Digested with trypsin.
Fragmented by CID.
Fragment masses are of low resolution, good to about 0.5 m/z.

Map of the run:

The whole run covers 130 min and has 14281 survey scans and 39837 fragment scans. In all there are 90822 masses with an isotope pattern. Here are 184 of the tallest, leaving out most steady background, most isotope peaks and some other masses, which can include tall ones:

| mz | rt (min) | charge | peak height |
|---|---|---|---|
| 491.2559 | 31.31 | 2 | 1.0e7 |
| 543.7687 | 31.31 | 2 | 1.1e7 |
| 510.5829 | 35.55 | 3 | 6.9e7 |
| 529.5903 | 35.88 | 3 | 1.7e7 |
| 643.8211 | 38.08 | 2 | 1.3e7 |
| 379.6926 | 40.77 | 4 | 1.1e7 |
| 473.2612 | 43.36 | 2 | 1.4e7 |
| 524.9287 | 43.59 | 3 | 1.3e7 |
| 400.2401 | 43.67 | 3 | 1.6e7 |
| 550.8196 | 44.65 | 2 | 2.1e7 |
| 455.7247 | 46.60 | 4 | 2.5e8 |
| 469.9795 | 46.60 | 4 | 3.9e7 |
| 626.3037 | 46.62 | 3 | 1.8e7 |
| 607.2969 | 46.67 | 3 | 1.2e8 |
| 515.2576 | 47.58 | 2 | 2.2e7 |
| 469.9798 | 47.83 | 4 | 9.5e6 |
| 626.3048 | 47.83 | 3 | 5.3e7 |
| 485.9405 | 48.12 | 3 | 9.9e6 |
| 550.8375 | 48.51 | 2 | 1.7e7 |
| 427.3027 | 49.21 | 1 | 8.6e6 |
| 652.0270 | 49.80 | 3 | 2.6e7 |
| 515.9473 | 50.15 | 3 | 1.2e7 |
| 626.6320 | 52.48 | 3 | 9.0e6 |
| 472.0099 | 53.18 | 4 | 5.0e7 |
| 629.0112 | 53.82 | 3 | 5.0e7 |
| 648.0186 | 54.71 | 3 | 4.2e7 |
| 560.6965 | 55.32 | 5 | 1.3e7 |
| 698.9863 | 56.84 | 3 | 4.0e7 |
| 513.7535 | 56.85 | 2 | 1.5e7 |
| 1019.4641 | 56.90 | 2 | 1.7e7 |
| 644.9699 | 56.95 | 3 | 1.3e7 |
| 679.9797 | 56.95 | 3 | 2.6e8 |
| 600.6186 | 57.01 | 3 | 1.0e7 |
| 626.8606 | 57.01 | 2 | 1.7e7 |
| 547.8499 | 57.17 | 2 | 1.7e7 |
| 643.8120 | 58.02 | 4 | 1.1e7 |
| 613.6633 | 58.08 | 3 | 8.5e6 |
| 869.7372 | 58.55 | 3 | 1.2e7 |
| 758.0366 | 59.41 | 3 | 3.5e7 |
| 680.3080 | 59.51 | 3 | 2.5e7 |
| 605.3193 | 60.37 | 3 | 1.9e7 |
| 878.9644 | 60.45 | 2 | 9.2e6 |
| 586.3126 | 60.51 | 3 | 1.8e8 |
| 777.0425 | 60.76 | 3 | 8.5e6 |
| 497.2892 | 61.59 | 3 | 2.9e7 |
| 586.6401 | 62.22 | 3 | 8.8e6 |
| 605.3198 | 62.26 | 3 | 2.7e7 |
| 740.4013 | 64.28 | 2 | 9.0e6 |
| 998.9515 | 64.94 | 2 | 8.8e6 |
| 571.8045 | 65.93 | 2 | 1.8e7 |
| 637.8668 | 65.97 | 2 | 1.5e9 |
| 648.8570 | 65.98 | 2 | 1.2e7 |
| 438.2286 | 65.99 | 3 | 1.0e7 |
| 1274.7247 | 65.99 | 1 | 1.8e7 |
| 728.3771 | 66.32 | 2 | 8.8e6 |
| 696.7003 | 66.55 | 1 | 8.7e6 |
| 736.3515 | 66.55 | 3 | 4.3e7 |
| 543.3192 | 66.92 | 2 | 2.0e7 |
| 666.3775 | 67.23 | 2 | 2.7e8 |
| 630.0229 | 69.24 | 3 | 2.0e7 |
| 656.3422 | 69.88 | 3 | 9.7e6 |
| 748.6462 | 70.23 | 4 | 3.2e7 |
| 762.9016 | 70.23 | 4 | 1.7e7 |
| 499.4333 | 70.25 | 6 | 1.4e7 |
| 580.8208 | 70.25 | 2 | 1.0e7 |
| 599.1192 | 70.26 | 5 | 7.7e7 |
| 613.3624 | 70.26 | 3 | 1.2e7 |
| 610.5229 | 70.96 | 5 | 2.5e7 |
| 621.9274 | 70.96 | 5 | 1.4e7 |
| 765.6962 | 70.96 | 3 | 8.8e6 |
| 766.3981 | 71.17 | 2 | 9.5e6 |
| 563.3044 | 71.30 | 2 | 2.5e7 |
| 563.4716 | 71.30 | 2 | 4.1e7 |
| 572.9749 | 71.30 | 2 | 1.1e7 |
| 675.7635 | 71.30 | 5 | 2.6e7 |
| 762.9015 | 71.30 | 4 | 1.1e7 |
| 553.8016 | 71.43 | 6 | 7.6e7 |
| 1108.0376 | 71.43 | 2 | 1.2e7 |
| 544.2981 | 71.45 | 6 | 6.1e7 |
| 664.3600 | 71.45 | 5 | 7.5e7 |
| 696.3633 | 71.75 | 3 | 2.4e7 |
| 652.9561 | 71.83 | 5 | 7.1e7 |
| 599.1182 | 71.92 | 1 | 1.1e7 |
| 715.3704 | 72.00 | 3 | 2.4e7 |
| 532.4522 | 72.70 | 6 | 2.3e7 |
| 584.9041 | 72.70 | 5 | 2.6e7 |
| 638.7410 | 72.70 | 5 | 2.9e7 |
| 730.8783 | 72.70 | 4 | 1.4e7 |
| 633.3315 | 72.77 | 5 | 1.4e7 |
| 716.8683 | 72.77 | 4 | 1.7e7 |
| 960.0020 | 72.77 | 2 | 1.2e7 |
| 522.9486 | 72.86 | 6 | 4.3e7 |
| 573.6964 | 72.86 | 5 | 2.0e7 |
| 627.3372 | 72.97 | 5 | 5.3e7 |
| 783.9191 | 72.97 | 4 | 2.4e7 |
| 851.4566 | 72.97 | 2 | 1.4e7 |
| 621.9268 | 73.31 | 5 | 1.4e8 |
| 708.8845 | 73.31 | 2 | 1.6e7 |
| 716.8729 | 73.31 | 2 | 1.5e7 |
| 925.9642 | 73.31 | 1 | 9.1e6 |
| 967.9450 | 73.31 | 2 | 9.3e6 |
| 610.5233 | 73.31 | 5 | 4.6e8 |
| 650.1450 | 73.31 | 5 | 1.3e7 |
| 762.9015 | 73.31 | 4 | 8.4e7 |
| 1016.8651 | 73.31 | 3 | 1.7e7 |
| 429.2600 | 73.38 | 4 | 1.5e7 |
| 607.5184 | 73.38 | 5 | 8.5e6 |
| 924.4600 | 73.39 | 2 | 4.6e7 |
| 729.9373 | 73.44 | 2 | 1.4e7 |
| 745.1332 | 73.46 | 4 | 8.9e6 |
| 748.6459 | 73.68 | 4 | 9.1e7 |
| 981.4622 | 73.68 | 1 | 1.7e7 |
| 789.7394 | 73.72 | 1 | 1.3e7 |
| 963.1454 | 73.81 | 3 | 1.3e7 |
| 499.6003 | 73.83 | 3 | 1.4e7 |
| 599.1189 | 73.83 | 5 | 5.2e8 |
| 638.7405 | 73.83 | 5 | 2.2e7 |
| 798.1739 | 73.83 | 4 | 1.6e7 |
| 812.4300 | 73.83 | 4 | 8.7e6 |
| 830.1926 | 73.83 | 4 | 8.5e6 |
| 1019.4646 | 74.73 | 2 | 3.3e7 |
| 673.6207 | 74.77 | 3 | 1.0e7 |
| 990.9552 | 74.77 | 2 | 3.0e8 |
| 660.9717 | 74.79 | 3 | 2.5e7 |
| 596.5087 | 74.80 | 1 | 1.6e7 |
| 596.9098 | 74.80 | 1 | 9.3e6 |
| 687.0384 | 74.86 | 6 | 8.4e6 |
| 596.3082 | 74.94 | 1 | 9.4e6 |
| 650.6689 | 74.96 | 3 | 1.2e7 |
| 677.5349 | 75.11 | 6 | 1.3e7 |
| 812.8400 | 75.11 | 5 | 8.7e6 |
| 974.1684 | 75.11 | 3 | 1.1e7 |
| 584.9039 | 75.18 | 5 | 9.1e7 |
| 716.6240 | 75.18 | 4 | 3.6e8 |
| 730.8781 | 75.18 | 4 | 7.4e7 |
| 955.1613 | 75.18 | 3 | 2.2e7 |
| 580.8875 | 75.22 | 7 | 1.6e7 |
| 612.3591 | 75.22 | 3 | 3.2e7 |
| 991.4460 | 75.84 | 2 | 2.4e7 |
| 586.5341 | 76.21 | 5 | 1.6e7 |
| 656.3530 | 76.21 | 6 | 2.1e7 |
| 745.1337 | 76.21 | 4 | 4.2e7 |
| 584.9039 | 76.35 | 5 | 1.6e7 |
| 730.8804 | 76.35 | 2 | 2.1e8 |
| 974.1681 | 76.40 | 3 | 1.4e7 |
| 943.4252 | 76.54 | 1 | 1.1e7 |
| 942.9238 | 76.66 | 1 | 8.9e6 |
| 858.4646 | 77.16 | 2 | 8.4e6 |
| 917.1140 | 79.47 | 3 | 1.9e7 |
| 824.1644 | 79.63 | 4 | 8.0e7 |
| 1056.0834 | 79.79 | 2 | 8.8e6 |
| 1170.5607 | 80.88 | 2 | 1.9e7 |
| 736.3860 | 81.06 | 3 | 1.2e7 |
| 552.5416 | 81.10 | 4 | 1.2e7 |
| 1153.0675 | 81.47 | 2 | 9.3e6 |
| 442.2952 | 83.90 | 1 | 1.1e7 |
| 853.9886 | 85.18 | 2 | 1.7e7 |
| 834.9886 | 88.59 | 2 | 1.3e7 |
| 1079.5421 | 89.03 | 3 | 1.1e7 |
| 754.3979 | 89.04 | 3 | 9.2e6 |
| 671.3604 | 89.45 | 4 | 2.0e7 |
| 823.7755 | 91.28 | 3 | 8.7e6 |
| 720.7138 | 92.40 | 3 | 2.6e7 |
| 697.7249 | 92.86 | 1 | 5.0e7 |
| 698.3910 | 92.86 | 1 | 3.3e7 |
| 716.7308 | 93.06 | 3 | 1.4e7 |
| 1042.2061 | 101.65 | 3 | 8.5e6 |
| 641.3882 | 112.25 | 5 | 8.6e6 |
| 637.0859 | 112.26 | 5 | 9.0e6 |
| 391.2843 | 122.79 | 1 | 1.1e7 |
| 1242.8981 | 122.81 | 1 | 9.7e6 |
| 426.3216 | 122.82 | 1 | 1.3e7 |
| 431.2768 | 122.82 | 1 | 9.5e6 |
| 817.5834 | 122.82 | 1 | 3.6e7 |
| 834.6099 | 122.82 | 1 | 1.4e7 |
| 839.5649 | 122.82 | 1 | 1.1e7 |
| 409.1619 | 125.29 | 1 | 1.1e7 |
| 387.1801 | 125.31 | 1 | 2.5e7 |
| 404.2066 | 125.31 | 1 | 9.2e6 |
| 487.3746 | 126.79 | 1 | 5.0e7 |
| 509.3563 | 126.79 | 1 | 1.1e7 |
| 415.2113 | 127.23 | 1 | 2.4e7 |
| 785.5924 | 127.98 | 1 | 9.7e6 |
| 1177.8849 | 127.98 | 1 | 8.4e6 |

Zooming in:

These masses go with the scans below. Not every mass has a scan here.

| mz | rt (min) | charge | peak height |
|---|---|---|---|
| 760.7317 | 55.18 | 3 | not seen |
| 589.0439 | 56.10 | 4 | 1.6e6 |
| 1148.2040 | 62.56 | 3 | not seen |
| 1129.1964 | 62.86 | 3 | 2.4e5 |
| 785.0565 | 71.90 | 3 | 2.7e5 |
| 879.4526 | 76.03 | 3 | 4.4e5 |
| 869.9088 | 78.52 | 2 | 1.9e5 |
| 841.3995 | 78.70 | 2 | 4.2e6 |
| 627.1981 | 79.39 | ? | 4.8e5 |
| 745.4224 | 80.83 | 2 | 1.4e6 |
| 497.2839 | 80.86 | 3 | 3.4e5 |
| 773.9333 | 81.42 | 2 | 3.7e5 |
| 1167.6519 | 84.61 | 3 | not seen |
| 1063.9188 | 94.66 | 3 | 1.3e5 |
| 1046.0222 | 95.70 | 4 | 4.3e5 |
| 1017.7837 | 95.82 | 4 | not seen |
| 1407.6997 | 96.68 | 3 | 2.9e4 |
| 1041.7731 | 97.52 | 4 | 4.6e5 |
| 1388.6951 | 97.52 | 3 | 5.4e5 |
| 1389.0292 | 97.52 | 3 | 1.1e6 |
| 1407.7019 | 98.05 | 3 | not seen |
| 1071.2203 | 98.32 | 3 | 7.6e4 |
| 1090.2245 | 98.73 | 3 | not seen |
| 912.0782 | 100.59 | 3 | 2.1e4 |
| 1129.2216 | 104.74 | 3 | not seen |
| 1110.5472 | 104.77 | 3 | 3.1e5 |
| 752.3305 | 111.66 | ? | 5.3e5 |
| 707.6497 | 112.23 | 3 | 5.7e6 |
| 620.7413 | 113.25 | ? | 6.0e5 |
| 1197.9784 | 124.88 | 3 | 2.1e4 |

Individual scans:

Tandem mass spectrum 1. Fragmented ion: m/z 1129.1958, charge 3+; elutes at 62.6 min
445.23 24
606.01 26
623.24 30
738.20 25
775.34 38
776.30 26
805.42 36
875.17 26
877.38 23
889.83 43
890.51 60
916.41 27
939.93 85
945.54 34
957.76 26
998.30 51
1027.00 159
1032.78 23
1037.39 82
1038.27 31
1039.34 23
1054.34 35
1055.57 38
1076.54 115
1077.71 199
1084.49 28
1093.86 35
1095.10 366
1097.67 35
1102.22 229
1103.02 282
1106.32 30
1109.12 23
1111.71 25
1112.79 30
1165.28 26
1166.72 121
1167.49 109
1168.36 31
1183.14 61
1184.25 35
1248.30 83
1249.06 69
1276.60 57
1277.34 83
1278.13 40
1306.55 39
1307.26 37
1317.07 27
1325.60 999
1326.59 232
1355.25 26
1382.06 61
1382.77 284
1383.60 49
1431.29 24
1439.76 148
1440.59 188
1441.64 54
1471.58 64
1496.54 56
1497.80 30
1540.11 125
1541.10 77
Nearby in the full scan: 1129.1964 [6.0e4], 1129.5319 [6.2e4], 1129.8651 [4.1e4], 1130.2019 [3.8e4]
Fragment matches: 445.23 (y4); 775.34 (y8); 945.54 (y10); 939.93 (y20^2+); 1102.22 (y23^2+); 1166.72 (y24^2+); 1248.30 (y25^2+); 1276.60 (y26^2+); 1439.76 (y29^2+); 1540.11 (y31^2+); 1027.00 (y31^3+); 623.24 (b5); 1054.34 (b9); 1037.39 (b9-NH3); 1325.60 (y27^2+ or b26-H2O^2+); 1038.27 (b9-NH3 13C)
Candidate peptides:
#1 C(cam)FSIDNPGYEPEVVAVHPGGDTVAVGGTDGNVR 90%

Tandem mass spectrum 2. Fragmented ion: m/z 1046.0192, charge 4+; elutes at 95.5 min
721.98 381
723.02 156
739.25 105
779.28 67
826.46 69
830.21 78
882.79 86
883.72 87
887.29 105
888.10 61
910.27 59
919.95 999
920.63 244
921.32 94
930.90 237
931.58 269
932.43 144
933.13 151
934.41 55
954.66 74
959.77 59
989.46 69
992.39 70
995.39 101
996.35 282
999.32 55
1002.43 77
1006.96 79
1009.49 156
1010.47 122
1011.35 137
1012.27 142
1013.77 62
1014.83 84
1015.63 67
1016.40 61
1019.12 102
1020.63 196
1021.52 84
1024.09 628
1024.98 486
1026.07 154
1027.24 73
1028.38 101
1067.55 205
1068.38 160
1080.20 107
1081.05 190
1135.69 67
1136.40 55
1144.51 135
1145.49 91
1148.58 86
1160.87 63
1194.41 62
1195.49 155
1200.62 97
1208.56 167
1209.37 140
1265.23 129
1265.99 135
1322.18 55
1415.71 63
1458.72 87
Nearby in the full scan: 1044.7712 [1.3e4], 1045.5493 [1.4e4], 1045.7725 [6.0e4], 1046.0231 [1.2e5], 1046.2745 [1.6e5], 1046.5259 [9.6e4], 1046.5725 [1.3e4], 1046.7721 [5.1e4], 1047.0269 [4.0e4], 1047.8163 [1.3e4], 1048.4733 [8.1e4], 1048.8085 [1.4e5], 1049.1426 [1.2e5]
Fragment matches: 721.98 (y12^2+); 930.90 (y16^2+); 1024.09 (y18^2+); 1144.51 (y20^2+); 1265.23 (y22^2+); 996.35 (y27^3+); 739.25 (b7); 910.27 (b9); 1009.49 (b10); 1194.41 (b12); 1011.35 (b20^2+); 1067.55 (b21^2+); 992.39 (b10-NH3); 1208.56 (y10 or y21^2+); 1010.47 (b10 13C)
Candidate peptides:
#1 QNLLQAAGNVGQASGELLQQIGESDTDPHFQDVLM(ox)QLAK as its M+1 isotope 40%
#2 QNLLQAAGNVGQASGELLQ(deam)QIGESDTDPHFQDVLM(ox)QLAK 30%
#3 QNLLQAAGNVGQASGELLQQ(deam)IGESDTDPHFQDVLM(ox)QLAK 5%

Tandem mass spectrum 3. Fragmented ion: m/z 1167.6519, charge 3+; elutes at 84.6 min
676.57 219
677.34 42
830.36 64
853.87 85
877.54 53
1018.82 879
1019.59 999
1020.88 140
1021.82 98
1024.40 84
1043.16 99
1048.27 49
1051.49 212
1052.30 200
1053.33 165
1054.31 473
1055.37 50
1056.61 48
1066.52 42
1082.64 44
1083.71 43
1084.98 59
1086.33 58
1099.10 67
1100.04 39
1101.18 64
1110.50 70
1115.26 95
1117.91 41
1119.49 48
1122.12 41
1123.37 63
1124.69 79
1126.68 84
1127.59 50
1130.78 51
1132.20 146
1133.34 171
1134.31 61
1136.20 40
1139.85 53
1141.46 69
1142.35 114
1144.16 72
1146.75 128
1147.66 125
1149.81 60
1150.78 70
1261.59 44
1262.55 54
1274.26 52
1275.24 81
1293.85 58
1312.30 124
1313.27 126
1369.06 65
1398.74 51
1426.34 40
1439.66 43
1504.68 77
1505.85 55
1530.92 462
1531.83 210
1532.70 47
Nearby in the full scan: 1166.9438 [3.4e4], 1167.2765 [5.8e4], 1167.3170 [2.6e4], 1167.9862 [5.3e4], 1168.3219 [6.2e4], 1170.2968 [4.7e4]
Fragment matches: 676.57 (y13^2+); 853.87 (y17^2+); 1051.49 (y21^2+); 1133.34 (y22^2+); 1261.59 (y24^2+); 1312.30 (y25^2+); 1020.88 (y29^3+); 877.54 (b8); 1398.74 (b12)
Candidate peptides:
#1 LLDVPILLTEQYPEGLGPTVPELGAQGIRPVSK as its M+1 isotope 50%
#2 LLDVPILLTEQYPEGLGPTVPELGAQ(deam)GIRPVSK 5%
A deamidated peptide is hard to tell from a heavier isotope of the unmodified one.

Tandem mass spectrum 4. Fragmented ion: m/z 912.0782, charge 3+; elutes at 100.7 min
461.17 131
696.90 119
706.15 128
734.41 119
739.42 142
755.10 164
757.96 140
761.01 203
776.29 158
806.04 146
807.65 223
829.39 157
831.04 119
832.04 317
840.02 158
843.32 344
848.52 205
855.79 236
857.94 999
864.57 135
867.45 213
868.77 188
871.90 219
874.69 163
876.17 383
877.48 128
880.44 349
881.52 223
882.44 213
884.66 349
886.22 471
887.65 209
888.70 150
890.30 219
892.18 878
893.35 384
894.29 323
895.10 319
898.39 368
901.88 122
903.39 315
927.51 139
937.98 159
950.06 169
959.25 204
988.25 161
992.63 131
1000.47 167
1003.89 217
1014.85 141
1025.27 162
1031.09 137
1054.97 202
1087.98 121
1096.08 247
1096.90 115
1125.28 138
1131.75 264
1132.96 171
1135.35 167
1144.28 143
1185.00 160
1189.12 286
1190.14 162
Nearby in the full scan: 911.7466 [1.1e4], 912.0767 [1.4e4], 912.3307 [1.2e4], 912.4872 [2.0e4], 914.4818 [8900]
Fragment matches: nothing assigned
Candidate peptides: no confident match

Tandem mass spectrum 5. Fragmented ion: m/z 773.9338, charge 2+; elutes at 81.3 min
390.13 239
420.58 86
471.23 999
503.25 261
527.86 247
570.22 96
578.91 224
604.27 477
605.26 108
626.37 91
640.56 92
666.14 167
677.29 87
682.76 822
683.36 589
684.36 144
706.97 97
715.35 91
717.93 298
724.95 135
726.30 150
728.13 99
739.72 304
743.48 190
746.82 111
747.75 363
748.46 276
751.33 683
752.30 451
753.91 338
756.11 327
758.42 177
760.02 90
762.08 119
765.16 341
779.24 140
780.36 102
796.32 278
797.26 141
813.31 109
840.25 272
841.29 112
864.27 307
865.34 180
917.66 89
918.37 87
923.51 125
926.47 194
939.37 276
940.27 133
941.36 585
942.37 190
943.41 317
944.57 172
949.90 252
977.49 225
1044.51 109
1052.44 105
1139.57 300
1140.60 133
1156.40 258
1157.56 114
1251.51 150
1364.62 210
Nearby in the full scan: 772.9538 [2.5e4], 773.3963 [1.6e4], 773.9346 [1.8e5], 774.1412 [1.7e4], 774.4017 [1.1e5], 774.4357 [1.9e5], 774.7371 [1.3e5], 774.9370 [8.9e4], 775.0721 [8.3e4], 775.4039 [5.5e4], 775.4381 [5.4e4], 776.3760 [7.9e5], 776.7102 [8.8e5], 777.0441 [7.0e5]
Fragment matches: 390.13 (y3); 503.25 (y4); 604.27 (y5); 751.33 (y6); 864.27 (y7); 977.49 (y8); 471.23 (b4); 570.22 (b5); 683.36 (b6); 796.32 (b7); 943.41 (b8); 1044.51 (b9); 926.47 (b8-NH3); 1139.57 (b10-H2O); 765.16 (precursor-H2O^2+); 605.26 (y5 13C); 684.36 (b6 13C); 797.26 (b7 13C); 865.34 (y7 13C); 944.57 (b8 13C)
Candidate peptides:
#1 (cam)-GNLEVLLFTIQSR 70%

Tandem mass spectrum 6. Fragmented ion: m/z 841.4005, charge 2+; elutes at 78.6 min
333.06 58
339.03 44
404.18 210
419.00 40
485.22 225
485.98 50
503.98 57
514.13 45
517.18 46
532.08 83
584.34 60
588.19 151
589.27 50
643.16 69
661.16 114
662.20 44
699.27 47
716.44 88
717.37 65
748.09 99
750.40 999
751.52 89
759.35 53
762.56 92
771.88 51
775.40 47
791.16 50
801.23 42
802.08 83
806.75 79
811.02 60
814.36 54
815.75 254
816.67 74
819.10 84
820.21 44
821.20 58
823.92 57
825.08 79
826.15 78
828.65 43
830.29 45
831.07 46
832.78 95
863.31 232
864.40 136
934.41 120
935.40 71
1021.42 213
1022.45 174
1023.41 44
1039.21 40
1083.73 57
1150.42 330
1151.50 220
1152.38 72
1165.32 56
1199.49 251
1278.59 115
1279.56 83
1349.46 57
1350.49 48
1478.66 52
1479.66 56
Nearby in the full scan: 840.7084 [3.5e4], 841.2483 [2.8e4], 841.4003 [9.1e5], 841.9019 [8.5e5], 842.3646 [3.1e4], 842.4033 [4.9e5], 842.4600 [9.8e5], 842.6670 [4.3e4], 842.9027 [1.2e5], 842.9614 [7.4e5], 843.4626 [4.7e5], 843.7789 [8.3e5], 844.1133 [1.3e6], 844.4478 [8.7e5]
Fragment matches: 333.06 (y3); 404.18 (y4); 517.18 (y5); 588.19 (y6); 716.44 (y7); 863.31 (y8); 934.41 (y9); 1021.42 (y10); 1150.42 (y11); 419.00 (b4); 532.08 (b5); 661.16 (b6); 748.09 (b7); 819.10 (b8); 1165.32 (b11); 1278.59 (b12); 1349.46 (b13); 1478.66 (b14); 699.27 (y7-NH3); 514.13 (b5-H2O); 643.16 (b6-H2O); 801.23 (b8-H2O); 589.27 (y6 13C); 662.20 (b6 13C); 820.21 (b8 13C); 864.40 (y8 13C); 935.40 (y9 13C); 1022.45 (y10 13C); 1151.50 (y11 13C); 1279.56 (b12 13C); 1350.49 (b13 13C); 1479.66 (b14 13C)
Candidate peptides:
#1 TSDDIESAFQALAEGK 99%

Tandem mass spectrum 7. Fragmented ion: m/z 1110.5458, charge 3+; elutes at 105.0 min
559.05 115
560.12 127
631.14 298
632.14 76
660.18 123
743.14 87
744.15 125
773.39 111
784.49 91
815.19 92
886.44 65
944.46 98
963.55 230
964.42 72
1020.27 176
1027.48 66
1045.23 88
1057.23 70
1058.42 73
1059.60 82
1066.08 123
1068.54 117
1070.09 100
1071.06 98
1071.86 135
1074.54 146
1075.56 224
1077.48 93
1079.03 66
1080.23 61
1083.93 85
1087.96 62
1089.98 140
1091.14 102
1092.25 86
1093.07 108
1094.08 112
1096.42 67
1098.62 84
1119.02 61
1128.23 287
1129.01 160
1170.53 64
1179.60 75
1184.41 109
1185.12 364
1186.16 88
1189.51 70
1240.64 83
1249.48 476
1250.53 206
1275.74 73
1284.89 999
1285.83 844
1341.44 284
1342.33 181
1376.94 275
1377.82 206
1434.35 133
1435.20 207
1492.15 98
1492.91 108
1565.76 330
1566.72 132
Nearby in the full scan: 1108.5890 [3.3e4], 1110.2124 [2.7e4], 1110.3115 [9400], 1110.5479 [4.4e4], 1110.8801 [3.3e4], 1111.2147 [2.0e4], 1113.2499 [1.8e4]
Fragment matches: 660.18 (y5); 773.39 (y6); 886.44 (y7); 963.55 (y16^2+); 1020.27 (y17^2+); 1184.41 (y20^2+); 1249.48 (y21^2+); 1284.89 (y22^2+); 1341.44 (y23^2+); 1376.94 (y24^2+); 1434.35 (y25^2+); 1492.15 (y26^2+); 1565.76 (y27^2+); 1275.74 (y22-H2O^2+); 559.05 (b5-H2O); 560.12 (b5-NH3); 631.14 (b6-NH3); 744.15 (b7-NH3); 1074.54 (y9 or b10); 1128.23 (y19^2+ or b20^2+); 632.14 (b6-NH3 13C)
Candidate peptides:
#1 QAFDDAIAELDTLNEDSYKDSTLIMQLLR as its M+1 isotope 20%
#2 QAFDDAIAELDTLN(deam)EDSYKDSTLIMQLLR 15%
#3 Q(deam)AFDDAIAELDTLNEDSYKDSTLIMQLLR 15%

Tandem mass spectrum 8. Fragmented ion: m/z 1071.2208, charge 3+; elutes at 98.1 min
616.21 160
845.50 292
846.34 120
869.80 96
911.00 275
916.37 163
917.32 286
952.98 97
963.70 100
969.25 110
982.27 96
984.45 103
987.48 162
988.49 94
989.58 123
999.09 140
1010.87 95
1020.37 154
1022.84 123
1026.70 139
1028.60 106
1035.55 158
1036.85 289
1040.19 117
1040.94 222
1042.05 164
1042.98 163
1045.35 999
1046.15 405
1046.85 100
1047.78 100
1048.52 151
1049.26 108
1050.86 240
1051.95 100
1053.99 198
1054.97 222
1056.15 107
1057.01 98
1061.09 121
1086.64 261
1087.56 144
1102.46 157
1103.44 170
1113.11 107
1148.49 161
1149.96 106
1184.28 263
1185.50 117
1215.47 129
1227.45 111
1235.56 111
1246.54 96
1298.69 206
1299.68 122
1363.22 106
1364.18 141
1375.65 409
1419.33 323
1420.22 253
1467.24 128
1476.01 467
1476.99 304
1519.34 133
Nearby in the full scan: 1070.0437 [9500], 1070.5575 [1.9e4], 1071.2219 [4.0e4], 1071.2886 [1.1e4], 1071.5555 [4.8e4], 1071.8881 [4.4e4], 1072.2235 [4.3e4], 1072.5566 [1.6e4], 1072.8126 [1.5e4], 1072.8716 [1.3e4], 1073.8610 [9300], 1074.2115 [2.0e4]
Fragment matches: 616.21 (y5); 845.50 (y7); 916.37 (y8); 987.48 (y9); 1215.47 (y11); 911.00 (y17^2+); 984.45 (y18^2+); 952.98 (y26^3+); 999.09 (b18^2+); 1113.11 (b20^2+); 1148.49 (b21^2+); 1184.28 (b22^2+); 1298.69 (b24^2+); 1419.33 (b26^2+); 1476.01 (b27^2+); 1519.34 (b28^2+); 1102.46 (y10 or b9); 846.34 (y7 13C); 988.49 (y9 13C)
Candidate peptides:
#1 LELAQYREVAAFAQFGSDLDAATQQLLSR 90%

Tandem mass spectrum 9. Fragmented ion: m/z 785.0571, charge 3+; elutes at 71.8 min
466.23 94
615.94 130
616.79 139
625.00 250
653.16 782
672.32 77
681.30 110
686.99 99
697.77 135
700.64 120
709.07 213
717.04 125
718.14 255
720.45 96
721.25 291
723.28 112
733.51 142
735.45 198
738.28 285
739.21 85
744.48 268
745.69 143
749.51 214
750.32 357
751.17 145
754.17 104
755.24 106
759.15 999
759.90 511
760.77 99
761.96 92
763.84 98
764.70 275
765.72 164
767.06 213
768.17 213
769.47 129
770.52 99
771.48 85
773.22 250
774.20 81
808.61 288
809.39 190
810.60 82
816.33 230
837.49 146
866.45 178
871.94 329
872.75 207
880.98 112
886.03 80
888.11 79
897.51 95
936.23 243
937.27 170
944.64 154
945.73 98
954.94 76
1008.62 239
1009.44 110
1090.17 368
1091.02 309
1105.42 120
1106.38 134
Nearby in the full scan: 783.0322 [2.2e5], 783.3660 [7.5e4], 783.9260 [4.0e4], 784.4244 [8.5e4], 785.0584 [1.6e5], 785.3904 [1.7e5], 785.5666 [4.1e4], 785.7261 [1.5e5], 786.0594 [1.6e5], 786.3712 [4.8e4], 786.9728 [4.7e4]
Fragment matches: 466.23 (y3); 681.30 (y5); 738.28 (y6); 866.45 (y7); 625.00 (y11^2+); 1105.42 (b9); 709.07 (b12^2+); 744.48 (b13^2+); 808.61 (b14^2+); 944.64 (b17^2+); 1008.62 (b18^2+); 1090.17 (b19^2+); 739.21 (y6 13C)
Candidate peptides:
#1 (cam)-LHFFMPGFAPLTAQGSQQYR 45%
#2 LH(cam)FFMPGFAPLTAQGSQQYR 15%
#3 LHFFM(cam)PGFAPLTAQGSQQYR 10%
Positional isomers that this scan does not fully resolve.

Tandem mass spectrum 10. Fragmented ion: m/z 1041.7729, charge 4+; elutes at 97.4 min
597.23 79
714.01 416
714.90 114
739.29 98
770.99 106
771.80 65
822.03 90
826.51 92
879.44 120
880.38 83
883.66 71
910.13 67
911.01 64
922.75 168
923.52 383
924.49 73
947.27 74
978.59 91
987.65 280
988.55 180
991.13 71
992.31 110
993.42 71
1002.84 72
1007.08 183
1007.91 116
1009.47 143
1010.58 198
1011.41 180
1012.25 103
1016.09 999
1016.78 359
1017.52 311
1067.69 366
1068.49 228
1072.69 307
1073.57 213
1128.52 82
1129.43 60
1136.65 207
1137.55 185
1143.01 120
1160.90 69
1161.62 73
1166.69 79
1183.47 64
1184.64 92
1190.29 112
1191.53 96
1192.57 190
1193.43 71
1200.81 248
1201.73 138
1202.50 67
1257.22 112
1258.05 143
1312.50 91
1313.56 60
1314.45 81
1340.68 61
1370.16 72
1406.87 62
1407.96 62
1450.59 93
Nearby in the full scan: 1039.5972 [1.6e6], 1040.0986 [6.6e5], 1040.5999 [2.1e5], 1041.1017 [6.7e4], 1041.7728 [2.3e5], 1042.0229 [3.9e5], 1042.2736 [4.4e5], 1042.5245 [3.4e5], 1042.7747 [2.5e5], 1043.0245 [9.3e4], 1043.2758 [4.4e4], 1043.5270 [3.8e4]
Fragment matches: 1192.57 (y10); 714.01 (y12^2+); 822.03 (y14^2+); 879.44 (y15^2+); 987.65 (y17^2+); 1016.09 (y18^2+); 1072.69 (y19^2+); 1136.65 (y20^2+); 1200.81 (y21^2+); 1257.22 (y22^2+); 1406.87 (y25^2+); 1450.59 (y26^2+); 1190.29 (y34^3+); 597.23 (b5); 739.29 (b7); 1009.47 (b10); 947.27 (b19^2+); 1067.69 (b21^2+); 1193.43 (y10 13C)
Candidate peptides:
#1 QNLLQAAGNVGQASGELLQQIGESDTDPHFQDVLMQLAK 98%

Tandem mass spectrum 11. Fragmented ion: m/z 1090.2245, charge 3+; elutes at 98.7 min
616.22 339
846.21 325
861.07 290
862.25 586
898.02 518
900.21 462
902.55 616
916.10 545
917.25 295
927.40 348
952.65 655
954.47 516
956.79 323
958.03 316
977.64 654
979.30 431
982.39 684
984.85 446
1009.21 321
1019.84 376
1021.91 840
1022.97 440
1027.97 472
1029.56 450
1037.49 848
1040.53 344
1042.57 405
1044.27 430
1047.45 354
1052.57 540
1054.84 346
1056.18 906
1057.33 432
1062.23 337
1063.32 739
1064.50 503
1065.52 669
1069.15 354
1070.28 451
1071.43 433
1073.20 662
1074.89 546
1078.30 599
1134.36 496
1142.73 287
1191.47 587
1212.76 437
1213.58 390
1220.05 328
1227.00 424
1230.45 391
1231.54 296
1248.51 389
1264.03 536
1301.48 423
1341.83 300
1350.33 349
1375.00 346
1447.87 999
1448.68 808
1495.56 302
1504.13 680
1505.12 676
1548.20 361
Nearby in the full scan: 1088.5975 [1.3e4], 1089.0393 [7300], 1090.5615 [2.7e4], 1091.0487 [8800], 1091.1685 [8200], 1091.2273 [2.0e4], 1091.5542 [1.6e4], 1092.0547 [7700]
Fragment matches: 898.02 (b15^2+); 1212.76 (b22^2+); 1447.87 (b26^2+); 1504.13 (b27^2+); 1142.73 (b9-NH3)
Candidate peptides:
#1 (cam)-LELAQYREVAAFAQFGSDLDAATQQLLSR 35%

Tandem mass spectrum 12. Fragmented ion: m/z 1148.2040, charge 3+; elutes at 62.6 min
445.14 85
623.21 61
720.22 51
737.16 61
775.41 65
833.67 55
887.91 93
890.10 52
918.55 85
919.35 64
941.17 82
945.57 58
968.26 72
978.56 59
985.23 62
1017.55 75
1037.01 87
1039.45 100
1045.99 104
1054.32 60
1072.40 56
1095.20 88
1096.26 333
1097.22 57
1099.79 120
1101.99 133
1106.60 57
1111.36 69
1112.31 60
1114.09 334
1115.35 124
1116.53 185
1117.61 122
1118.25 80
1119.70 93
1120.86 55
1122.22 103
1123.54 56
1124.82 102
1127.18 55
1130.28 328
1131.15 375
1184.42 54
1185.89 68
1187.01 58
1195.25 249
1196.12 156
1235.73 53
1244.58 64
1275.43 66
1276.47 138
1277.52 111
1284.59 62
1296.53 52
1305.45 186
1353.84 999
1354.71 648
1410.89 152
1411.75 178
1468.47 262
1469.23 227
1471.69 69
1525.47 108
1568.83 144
Relative to scan 1, this peptide measures about 57.02 Da heavier. Shared peaks include that scan's b5, b9, y4, y8 and y10. Moved by the same mass, divided by the ion's charge: scan 1's y20^2+ to 968.26, y23^2+ to 1130.28, y24^2+ to 1195.25, y26^2+ to 1305.45, y29^2+ to 1468.47.
Fragment matches: 445.14 (y4); 775.41 (y8); 945.57 (y10); 1471.69 (y16); 833.67 (y17^2+); 918.55 (y19^2+); 968.26 (y20^2+); 1017.55 (y21^2+); 1130.28 (y23^2+); 1195.25 (y24^2+); 1305.45 (y26^2+); 1353.84 (y27^2+); 1410.89 (y28^2+); 941.17 (y28^3+); 1468.47 (y29^2+); 1045.99 (y31^3+); 1095.20 (y32^3+); 623.21 (b5); 737.16 (b6); 1054.32 (b9); 720.22 (b6-NH3)
Candidate peptides:
#1 C(cam)FSIDNPGYEPEVVAVH(cam)PGGDTVAVGGTDGNVR 65%

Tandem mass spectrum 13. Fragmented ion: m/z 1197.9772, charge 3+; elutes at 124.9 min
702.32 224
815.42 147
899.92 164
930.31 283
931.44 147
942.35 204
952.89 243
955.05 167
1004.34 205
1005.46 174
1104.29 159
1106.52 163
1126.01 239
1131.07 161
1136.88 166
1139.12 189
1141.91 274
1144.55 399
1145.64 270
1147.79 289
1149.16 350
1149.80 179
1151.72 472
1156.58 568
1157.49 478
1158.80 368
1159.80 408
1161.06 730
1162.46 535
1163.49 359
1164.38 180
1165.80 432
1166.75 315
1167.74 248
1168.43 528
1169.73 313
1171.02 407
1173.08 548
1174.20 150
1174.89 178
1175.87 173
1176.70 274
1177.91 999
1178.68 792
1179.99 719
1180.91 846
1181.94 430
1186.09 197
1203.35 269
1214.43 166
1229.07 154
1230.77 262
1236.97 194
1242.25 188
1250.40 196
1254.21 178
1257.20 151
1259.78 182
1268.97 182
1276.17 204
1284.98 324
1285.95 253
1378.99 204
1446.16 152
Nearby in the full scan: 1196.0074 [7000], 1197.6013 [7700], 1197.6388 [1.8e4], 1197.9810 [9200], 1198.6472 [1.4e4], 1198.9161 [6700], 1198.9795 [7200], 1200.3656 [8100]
Fragment matches: 702.32 (y6); 815.42 (y7); 930.31 (y8); 1156.58 (y10); 955.05 (y17^2+); 1104.29 (y20^2+); 1168.43 (y21^2+); 1004.34 (b10-H2O); 1284.98 (y23^2+ or y11); 931.44 (y8 13C); 1157.49 (y10 13C)
Candidate peptides:
#1 AYTTQSLASVAYQINALANNVLQLLDIQASQLR as its M+1 isotope 30%
#2 AYTTQSLASVAYQIN(deam)ALANNVLQLLDIQASQLR 5%
#3 AYTTQSLASVAYQ(deam)INALANNVLQLLDIQASQLR 5%

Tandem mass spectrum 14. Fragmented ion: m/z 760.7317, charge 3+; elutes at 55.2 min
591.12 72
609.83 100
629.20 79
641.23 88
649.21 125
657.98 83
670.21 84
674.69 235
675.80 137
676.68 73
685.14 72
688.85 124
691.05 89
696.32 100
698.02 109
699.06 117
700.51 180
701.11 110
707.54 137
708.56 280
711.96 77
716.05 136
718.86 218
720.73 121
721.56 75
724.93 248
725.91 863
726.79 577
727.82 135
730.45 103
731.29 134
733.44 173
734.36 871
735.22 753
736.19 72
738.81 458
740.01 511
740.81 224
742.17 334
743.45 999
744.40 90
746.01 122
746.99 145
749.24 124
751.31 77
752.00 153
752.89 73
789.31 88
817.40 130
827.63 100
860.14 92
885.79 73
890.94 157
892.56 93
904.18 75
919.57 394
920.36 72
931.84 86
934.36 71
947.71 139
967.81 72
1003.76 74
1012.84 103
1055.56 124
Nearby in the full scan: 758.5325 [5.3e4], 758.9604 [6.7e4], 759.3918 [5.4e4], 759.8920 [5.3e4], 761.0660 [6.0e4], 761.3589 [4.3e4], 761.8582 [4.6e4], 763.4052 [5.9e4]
Fragment matches: 733.44 (b6); 890.94 (b15^2+); 947.71 (b16^2+)
Candidate peptides:
#1 MDILPYLHMSHGKC(cam)PLLVR 90%

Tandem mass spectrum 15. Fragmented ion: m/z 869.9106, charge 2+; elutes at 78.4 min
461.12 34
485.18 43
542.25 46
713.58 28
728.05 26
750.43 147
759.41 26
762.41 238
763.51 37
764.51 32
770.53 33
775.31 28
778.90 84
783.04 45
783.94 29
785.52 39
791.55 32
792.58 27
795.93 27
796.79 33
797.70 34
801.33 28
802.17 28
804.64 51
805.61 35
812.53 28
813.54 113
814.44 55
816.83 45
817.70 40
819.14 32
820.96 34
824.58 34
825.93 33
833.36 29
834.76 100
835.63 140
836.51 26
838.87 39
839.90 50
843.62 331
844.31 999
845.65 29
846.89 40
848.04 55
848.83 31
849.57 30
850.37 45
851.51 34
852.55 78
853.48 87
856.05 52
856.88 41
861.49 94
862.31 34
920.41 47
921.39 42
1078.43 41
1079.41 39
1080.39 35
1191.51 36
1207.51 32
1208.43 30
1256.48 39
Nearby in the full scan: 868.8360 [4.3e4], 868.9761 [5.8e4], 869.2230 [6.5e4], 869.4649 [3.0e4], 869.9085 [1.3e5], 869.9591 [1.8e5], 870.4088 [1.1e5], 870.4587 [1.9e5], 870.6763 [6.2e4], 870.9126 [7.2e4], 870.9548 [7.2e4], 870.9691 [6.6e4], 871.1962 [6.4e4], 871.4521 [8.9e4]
Fragment matches: 920.41 (y8); 1207.51 (y11); 801.33 (b8-H2O); 1208.43 (y11 13C)
Candidate peptides:
#1 TSDDIESAFQALAE(cam)GK 35%

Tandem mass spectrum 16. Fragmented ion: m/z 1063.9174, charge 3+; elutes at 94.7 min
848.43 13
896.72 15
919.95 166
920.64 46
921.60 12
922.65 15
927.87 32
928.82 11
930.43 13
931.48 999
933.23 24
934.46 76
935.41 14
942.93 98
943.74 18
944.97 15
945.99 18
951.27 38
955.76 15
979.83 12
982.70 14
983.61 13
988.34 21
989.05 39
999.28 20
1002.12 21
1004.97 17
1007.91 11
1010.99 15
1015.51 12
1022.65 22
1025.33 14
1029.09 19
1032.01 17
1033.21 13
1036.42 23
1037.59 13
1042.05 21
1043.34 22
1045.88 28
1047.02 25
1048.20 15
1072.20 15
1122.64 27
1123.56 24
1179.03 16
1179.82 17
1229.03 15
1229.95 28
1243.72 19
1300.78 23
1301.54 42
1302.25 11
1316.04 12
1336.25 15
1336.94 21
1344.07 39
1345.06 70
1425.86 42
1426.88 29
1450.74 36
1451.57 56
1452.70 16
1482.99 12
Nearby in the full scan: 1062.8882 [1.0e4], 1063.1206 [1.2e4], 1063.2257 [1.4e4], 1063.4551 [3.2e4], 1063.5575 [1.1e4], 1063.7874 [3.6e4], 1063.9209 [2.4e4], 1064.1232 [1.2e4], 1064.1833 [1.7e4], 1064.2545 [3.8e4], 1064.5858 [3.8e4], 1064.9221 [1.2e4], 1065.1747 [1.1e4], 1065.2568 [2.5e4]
Fragment matches: 1122.64 (y21^2+); 1425.86 (y26^2+)
Candidate peptides:
#1 LLLYSNQ(deam)LTSVDSGLLSNLGALTELRLER 35%
#2 LLLYSNQLTSVDSGLLSN(deam)LGALTELRLER 25%
#3 LLLYSN(deam)QLTSVDSGLLSNLGALTELRLER 15%
Positional isomers that this scan does not fully resolve.

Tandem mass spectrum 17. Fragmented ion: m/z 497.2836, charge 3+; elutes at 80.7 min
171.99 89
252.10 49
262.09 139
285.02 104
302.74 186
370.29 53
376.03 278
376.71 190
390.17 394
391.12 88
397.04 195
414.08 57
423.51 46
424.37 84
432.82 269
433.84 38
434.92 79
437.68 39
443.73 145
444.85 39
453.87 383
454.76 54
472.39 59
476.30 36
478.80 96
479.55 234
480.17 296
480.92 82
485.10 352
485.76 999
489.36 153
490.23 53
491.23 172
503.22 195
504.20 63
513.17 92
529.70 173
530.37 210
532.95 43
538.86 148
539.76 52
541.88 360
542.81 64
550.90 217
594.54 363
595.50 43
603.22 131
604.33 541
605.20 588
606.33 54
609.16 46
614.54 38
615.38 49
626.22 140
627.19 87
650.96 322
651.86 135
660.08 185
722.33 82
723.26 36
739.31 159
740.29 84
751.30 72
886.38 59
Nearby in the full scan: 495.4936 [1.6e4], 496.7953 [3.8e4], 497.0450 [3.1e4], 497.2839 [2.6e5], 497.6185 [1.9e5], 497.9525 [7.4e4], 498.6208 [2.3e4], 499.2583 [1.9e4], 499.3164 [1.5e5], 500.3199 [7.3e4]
Fragment matches: 262.09 (y2); 390.17 (y3); 503.22 (y4); 252.10 (y4^2+); 604.33 (y5); 302.74 (y5^2+); 751.30 (y6); 376.03 (y6^2+); 432.82 (y7^2+); 489.36 (y8^2+); 538.86 (y9^2+); 603.22 (y10^2+); 660.08 (y11^2+); 171.99 (b2); 285.02 (b3); 414.08 (b4); 513.17 (b5); 626.22 (b6); 739.31 (b7); 370.29 (b7^2+); 886.38 (b8); 443.73 (b8^2+); 550.90 (b10^2+); 650.96 (y11-H2O^2+); 397.04 (b4-NH3); 541.88 (b10-H2O^2+); 391.12 (y3 13C); 504.20 (y4 13C); 740.29 (b7 13C)
Candidate peptides:
#1 GNLEVLLFTIQSR 99%

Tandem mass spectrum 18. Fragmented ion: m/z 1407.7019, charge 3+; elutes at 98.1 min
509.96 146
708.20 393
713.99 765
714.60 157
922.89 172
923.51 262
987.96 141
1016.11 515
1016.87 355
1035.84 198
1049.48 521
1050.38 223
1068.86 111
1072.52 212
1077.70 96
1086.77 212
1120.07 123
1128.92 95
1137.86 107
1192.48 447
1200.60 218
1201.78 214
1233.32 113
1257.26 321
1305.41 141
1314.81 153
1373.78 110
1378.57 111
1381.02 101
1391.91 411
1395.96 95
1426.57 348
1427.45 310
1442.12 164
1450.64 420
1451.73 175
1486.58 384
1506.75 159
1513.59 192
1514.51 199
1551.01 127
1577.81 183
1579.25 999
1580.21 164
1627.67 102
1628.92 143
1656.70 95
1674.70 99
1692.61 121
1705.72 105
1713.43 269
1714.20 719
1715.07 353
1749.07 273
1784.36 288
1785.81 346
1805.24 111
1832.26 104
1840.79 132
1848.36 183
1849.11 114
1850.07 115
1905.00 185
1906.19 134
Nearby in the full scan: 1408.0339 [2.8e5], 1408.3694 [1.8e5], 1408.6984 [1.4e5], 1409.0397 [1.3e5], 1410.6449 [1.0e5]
Fragment matches: nothing assigned
Candidate peptides: not identified

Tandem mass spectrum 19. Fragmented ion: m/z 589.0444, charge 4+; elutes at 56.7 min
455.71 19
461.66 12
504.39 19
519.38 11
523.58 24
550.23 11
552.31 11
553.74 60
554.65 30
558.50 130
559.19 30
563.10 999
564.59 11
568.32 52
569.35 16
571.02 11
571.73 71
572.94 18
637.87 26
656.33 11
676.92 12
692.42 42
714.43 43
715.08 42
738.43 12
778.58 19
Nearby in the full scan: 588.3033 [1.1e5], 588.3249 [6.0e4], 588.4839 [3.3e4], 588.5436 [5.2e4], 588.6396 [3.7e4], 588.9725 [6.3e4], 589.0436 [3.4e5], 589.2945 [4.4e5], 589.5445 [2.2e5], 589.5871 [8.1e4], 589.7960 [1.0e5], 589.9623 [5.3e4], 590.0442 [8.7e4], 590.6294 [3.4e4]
Fragment matches: nothing assigned
Candidate peptides: no confident match

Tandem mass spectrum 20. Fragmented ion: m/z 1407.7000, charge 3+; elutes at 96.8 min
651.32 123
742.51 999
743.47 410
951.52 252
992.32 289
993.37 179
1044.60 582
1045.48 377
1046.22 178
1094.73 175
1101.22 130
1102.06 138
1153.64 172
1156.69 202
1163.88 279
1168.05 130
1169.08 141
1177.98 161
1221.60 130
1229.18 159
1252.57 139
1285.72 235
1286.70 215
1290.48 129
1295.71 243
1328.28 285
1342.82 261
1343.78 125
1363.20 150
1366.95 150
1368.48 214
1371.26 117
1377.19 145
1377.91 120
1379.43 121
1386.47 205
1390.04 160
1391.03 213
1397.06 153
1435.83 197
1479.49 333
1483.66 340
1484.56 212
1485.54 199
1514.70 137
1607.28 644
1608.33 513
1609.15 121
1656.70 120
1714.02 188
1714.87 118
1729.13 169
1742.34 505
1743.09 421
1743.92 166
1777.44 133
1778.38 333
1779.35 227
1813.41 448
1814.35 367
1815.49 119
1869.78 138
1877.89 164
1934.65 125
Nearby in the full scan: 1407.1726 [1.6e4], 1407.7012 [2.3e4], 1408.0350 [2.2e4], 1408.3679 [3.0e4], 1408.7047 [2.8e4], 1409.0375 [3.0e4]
Fragment matches: 1483.66 (y12); 742.51 (y12^2+); 1044.60 (y18^2+); 1101.22 (y19^2+); 1229.18 (y21^2+); 1285.72 (y22^2+); 1514.70 (y27^2+); 1607.28 (y29^2+); 1656.70 (y30^2+); 1742.34 (y32^2+); 1777.44 (y33^2+); 651.32 (b6-NH3); 1252.57 (b25-H2O^2+); 1484.56 (y12 13C)
Candidate peptides:
#1 QNLLQAAGNVGQASGELLQQIGESDTDPH(cam)FQDVLMQLAK 20%
#2 QNLLQAAGNVGQASGELLQQIGESDTDPHFQDVLM(cam)QLAK 10%
Positional isomers that this scan does not fully resolve.

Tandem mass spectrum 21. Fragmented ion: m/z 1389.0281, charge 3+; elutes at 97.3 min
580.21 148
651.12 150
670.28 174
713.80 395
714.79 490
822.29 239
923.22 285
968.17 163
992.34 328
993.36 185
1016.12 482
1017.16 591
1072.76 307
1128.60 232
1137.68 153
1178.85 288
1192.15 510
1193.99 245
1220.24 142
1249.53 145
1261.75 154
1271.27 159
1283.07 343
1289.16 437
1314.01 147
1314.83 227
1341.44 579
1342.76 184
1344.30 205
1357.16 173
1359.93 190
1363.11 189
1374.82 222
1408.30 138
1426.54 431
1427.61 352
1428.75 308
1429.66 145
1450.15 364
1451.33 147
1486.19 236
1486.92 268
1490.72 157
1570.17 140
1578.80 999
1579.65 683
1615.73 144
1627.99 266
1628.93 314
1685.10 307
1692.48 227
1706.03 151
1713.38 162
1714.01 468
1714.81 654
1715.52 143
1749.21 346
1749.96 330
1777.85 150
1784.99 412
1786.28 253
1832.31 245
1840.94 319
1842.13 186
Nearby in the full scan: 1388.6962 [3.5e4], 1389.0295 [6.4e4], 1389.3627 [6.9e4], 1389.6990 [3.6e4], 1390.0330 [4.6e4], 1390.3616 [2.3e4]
Fragment matches: 1426.54 (y12); 713.80 (y12^2+); 923.22 (y16^2+); 1016.12 (y18^2+); 1072.76 (y19^2+); 1314.01 (y23^2+); 1450.15 (y26^2+); 1486.19 (y27^2+); 1578.80 (y29^2+); 1685.10 (y31^2+); 1714.01 (y32^2+); 1749.21 (y33^2+); 1784.99 (y34^2+); 1249.53 (b13-NH3); 1615.73 (b31-H2O^2+); 1427.61 (y12 13C)
Candidate peptides:
#1 QNLLQAAGNVGQ(deam)ASGELLQQIGESDTDPHFQDVLMQLAK 30%
#2 QNLLQAAGNVGQASGELLQQIGESDTDPHFQDVLMQLAK as its M+1 isotope 20%
#3 QNLLQAAGN(deam)VGQASGELLQQIGESDTDPHFQDVLMQLAK 10%
#4 QNLLQAAGNVGQASGELLQQ(deam)IGESDTDPHFQDVLMQLAK 10%

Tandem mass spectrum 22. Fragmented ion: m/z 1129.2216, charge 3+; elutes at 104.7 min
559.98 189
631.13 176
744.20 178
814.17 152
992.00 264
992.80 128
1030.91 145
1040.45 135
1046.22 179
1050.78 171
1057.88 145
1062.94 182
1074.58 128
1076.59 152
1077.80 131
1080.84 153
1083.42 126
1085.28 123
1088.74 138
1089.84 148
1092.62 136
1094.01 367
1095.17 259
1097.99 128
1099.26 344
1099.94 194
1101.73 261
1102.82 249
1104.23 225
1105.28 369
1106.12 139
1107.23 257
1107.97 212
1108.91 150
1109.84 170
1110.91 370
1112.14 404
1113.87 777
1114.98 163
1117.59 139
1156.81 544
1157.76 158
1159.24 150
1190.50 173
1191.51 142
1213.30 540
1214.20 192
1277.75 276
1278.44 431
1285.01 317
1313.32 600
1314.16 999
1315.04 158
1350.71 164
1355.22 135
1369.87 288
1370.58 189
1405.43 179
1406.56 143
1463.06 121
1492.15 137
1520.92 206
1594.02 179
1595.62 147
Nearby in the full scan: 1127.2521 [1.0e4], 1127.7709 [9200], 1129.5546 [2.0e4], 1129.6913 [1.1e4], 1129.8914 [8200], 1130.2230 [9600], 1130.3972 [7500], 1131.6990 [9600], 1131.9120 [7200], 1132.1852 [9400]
Fragment matches: 992.00 (y16^2+); 1099.26 (y18^2+); 1156.81 (y19^2+); 1213.30 (y20^2+); 1277.75 (y21^2+); 1313.32 (y22^2+); 1369.87 (y23^2+); 1405.43 (y24^2+); 1463.06 (y25^2+); 1594.02 (y27^2+); 1074.58 (b10)
Candidate peptides:
#1 QAFDDAIAELDTLNEDSYKDSTLIM(cam)QLLR 25%

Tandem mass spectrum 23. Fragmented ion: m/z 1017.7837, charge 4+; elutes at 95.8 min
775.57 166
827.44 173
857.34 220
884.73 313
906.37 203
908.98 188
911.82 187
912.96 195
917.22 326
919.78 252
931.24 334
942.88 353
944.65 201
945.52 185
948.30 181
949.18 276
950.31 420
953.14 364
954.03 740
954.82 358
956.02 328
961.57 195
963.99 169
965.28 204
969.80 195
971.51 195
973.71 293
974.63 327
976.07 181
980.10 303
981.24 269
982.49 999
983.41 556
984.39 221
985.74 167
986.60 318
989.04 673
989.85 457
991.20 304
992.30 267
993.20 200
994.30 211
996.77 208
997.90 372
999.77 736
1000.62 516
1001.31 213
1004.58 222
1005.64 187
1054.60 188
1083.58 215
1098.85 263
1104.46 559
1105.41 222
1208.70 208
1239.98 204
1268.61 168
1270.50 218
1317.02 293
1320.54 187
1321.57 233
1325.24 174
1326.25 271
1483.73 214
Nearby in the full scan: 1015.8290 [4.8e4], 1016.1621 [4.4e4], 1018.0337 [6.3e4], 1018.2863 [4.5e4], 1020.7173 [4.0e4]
Fragment matches: 906.37 (y8); 1104.46 (y10); 1320.54 (y12); 980.10 (y27^3+); 1268.61 (b22^2+); 1325.24 (b23^2+); 1105.41 (y10 13C)
Candidate peptides:
#1 (cam)-QLTVQMMQNPQILAALQERLDGLVDTPTGYIESLPK 25%
#2 QLTVQM(cam)MQNPQILAALQERLDGLVDTPTGYIESLPK 5%
#3 QLTVQMM(cam)QNPQILAALQERLDGLVDTPTGYIESLPK 5%
Positional isomers that this scan does not fully resolve.

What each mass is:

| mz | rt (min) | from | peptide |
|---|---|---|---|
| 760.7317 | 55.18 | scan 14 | MDILPYLHMSHGKC(cam)PLLVR |
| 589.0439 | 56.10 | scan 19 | no label |
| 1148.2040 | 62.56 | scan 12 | C(cam)FSIDNPGYEPEVVAVH(cam)PGGDTVAVGGTDGNVR (uncertain) |
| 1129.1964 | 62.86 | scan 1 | C(cam)FSIDNPGYEPEVVAVHPGGDTVAVGGTDGNVR |
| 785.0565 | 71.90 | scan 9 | (cam)-LHFFMPGFAPLTAQGSQQYR (only a guess) |
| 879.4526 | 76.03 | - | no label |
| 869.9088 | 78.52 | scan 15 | TSDDIESAFQALAE(cam)GK (only a guess) |
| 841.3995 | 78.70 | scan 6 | TSDDIESAFQALAEGK |
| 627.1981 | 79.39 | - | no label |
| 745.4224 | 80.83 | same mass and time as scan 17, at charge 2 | GNLEVLLFTIQSR |
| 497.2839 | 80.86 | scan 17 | GNLEVLLFTIQSR |
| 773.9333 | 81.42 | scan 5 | (cam)-GNLEVLLFTIQSR (uncertain) |
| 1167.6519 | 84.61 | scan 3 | LLDVPILLTEQYPEGLGPTVPELGAQGIRPVSK as its M+1 isotope (uncertain) |
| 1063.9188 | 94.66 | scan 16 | LLLYSNQ(deam)LTSVDSGLLSNLGALTELRLER (only a guess) |
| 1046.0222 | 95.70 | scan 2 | QNLLQAAGNVGQASGELLQQIGESDTDPHFQDVLM(ox)QLAK as its M+1 isotope (only a guess) |
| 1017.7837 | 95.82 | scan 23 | (cam)-QLTVQMMQNPQILAALQERLDGLVDTPTGYIESLPK (only a guess) |
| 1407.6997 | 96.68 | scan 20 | QNLLQAAGNVGQASGELLQQIGESDTDPH(cam)FQDVLMQLAK (only a guess) |
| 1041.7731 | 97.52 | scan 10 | QNLLQAAGNVGQASGELLQQIGESDTDPHFQDVLMQLAK |
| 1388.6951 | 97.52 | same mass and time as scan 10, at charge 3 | QNLLQAAGNVGQASGELLQQIGESDTDPHFQDVLMQLAK |
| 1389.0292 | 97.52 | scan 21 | QNLLQAAGNVGQ(deam)ASGELLQQIGESDTDPHFQDVLMQLAK (only a guess) |
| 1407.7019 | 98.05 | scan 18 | no label |
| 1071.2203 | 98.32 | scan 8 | LELAQYREVAAFAQFGSDLDAATQQLLSR |
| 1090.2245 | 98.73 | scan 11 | (cam)-LELAQYREVAAFAQFGSDLDAATQQLLSR (only a guess) |
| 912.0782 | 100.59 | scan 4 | no label |
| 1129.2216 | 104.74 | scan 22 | QAFDDAIAELDTLNEDSYKDSTLIM(cam)QLLR (only a guess) |
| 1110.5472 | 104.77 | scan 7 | QAFDDAIAELDTLNEDSYKDSTLIMQLLR as its M+1 isotope (only a guess) |
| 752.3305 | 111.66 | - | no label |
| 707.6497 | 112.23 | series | probably a PEG-type polymer or detergent, one of a series 44.026 Da apart in neutral mass |
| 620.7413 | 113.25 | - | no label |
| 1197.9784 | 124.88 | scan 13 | AYTTQSLASVAYQINALANNVLQLLDIQASQLR as its M+1 isotope (only a guess) |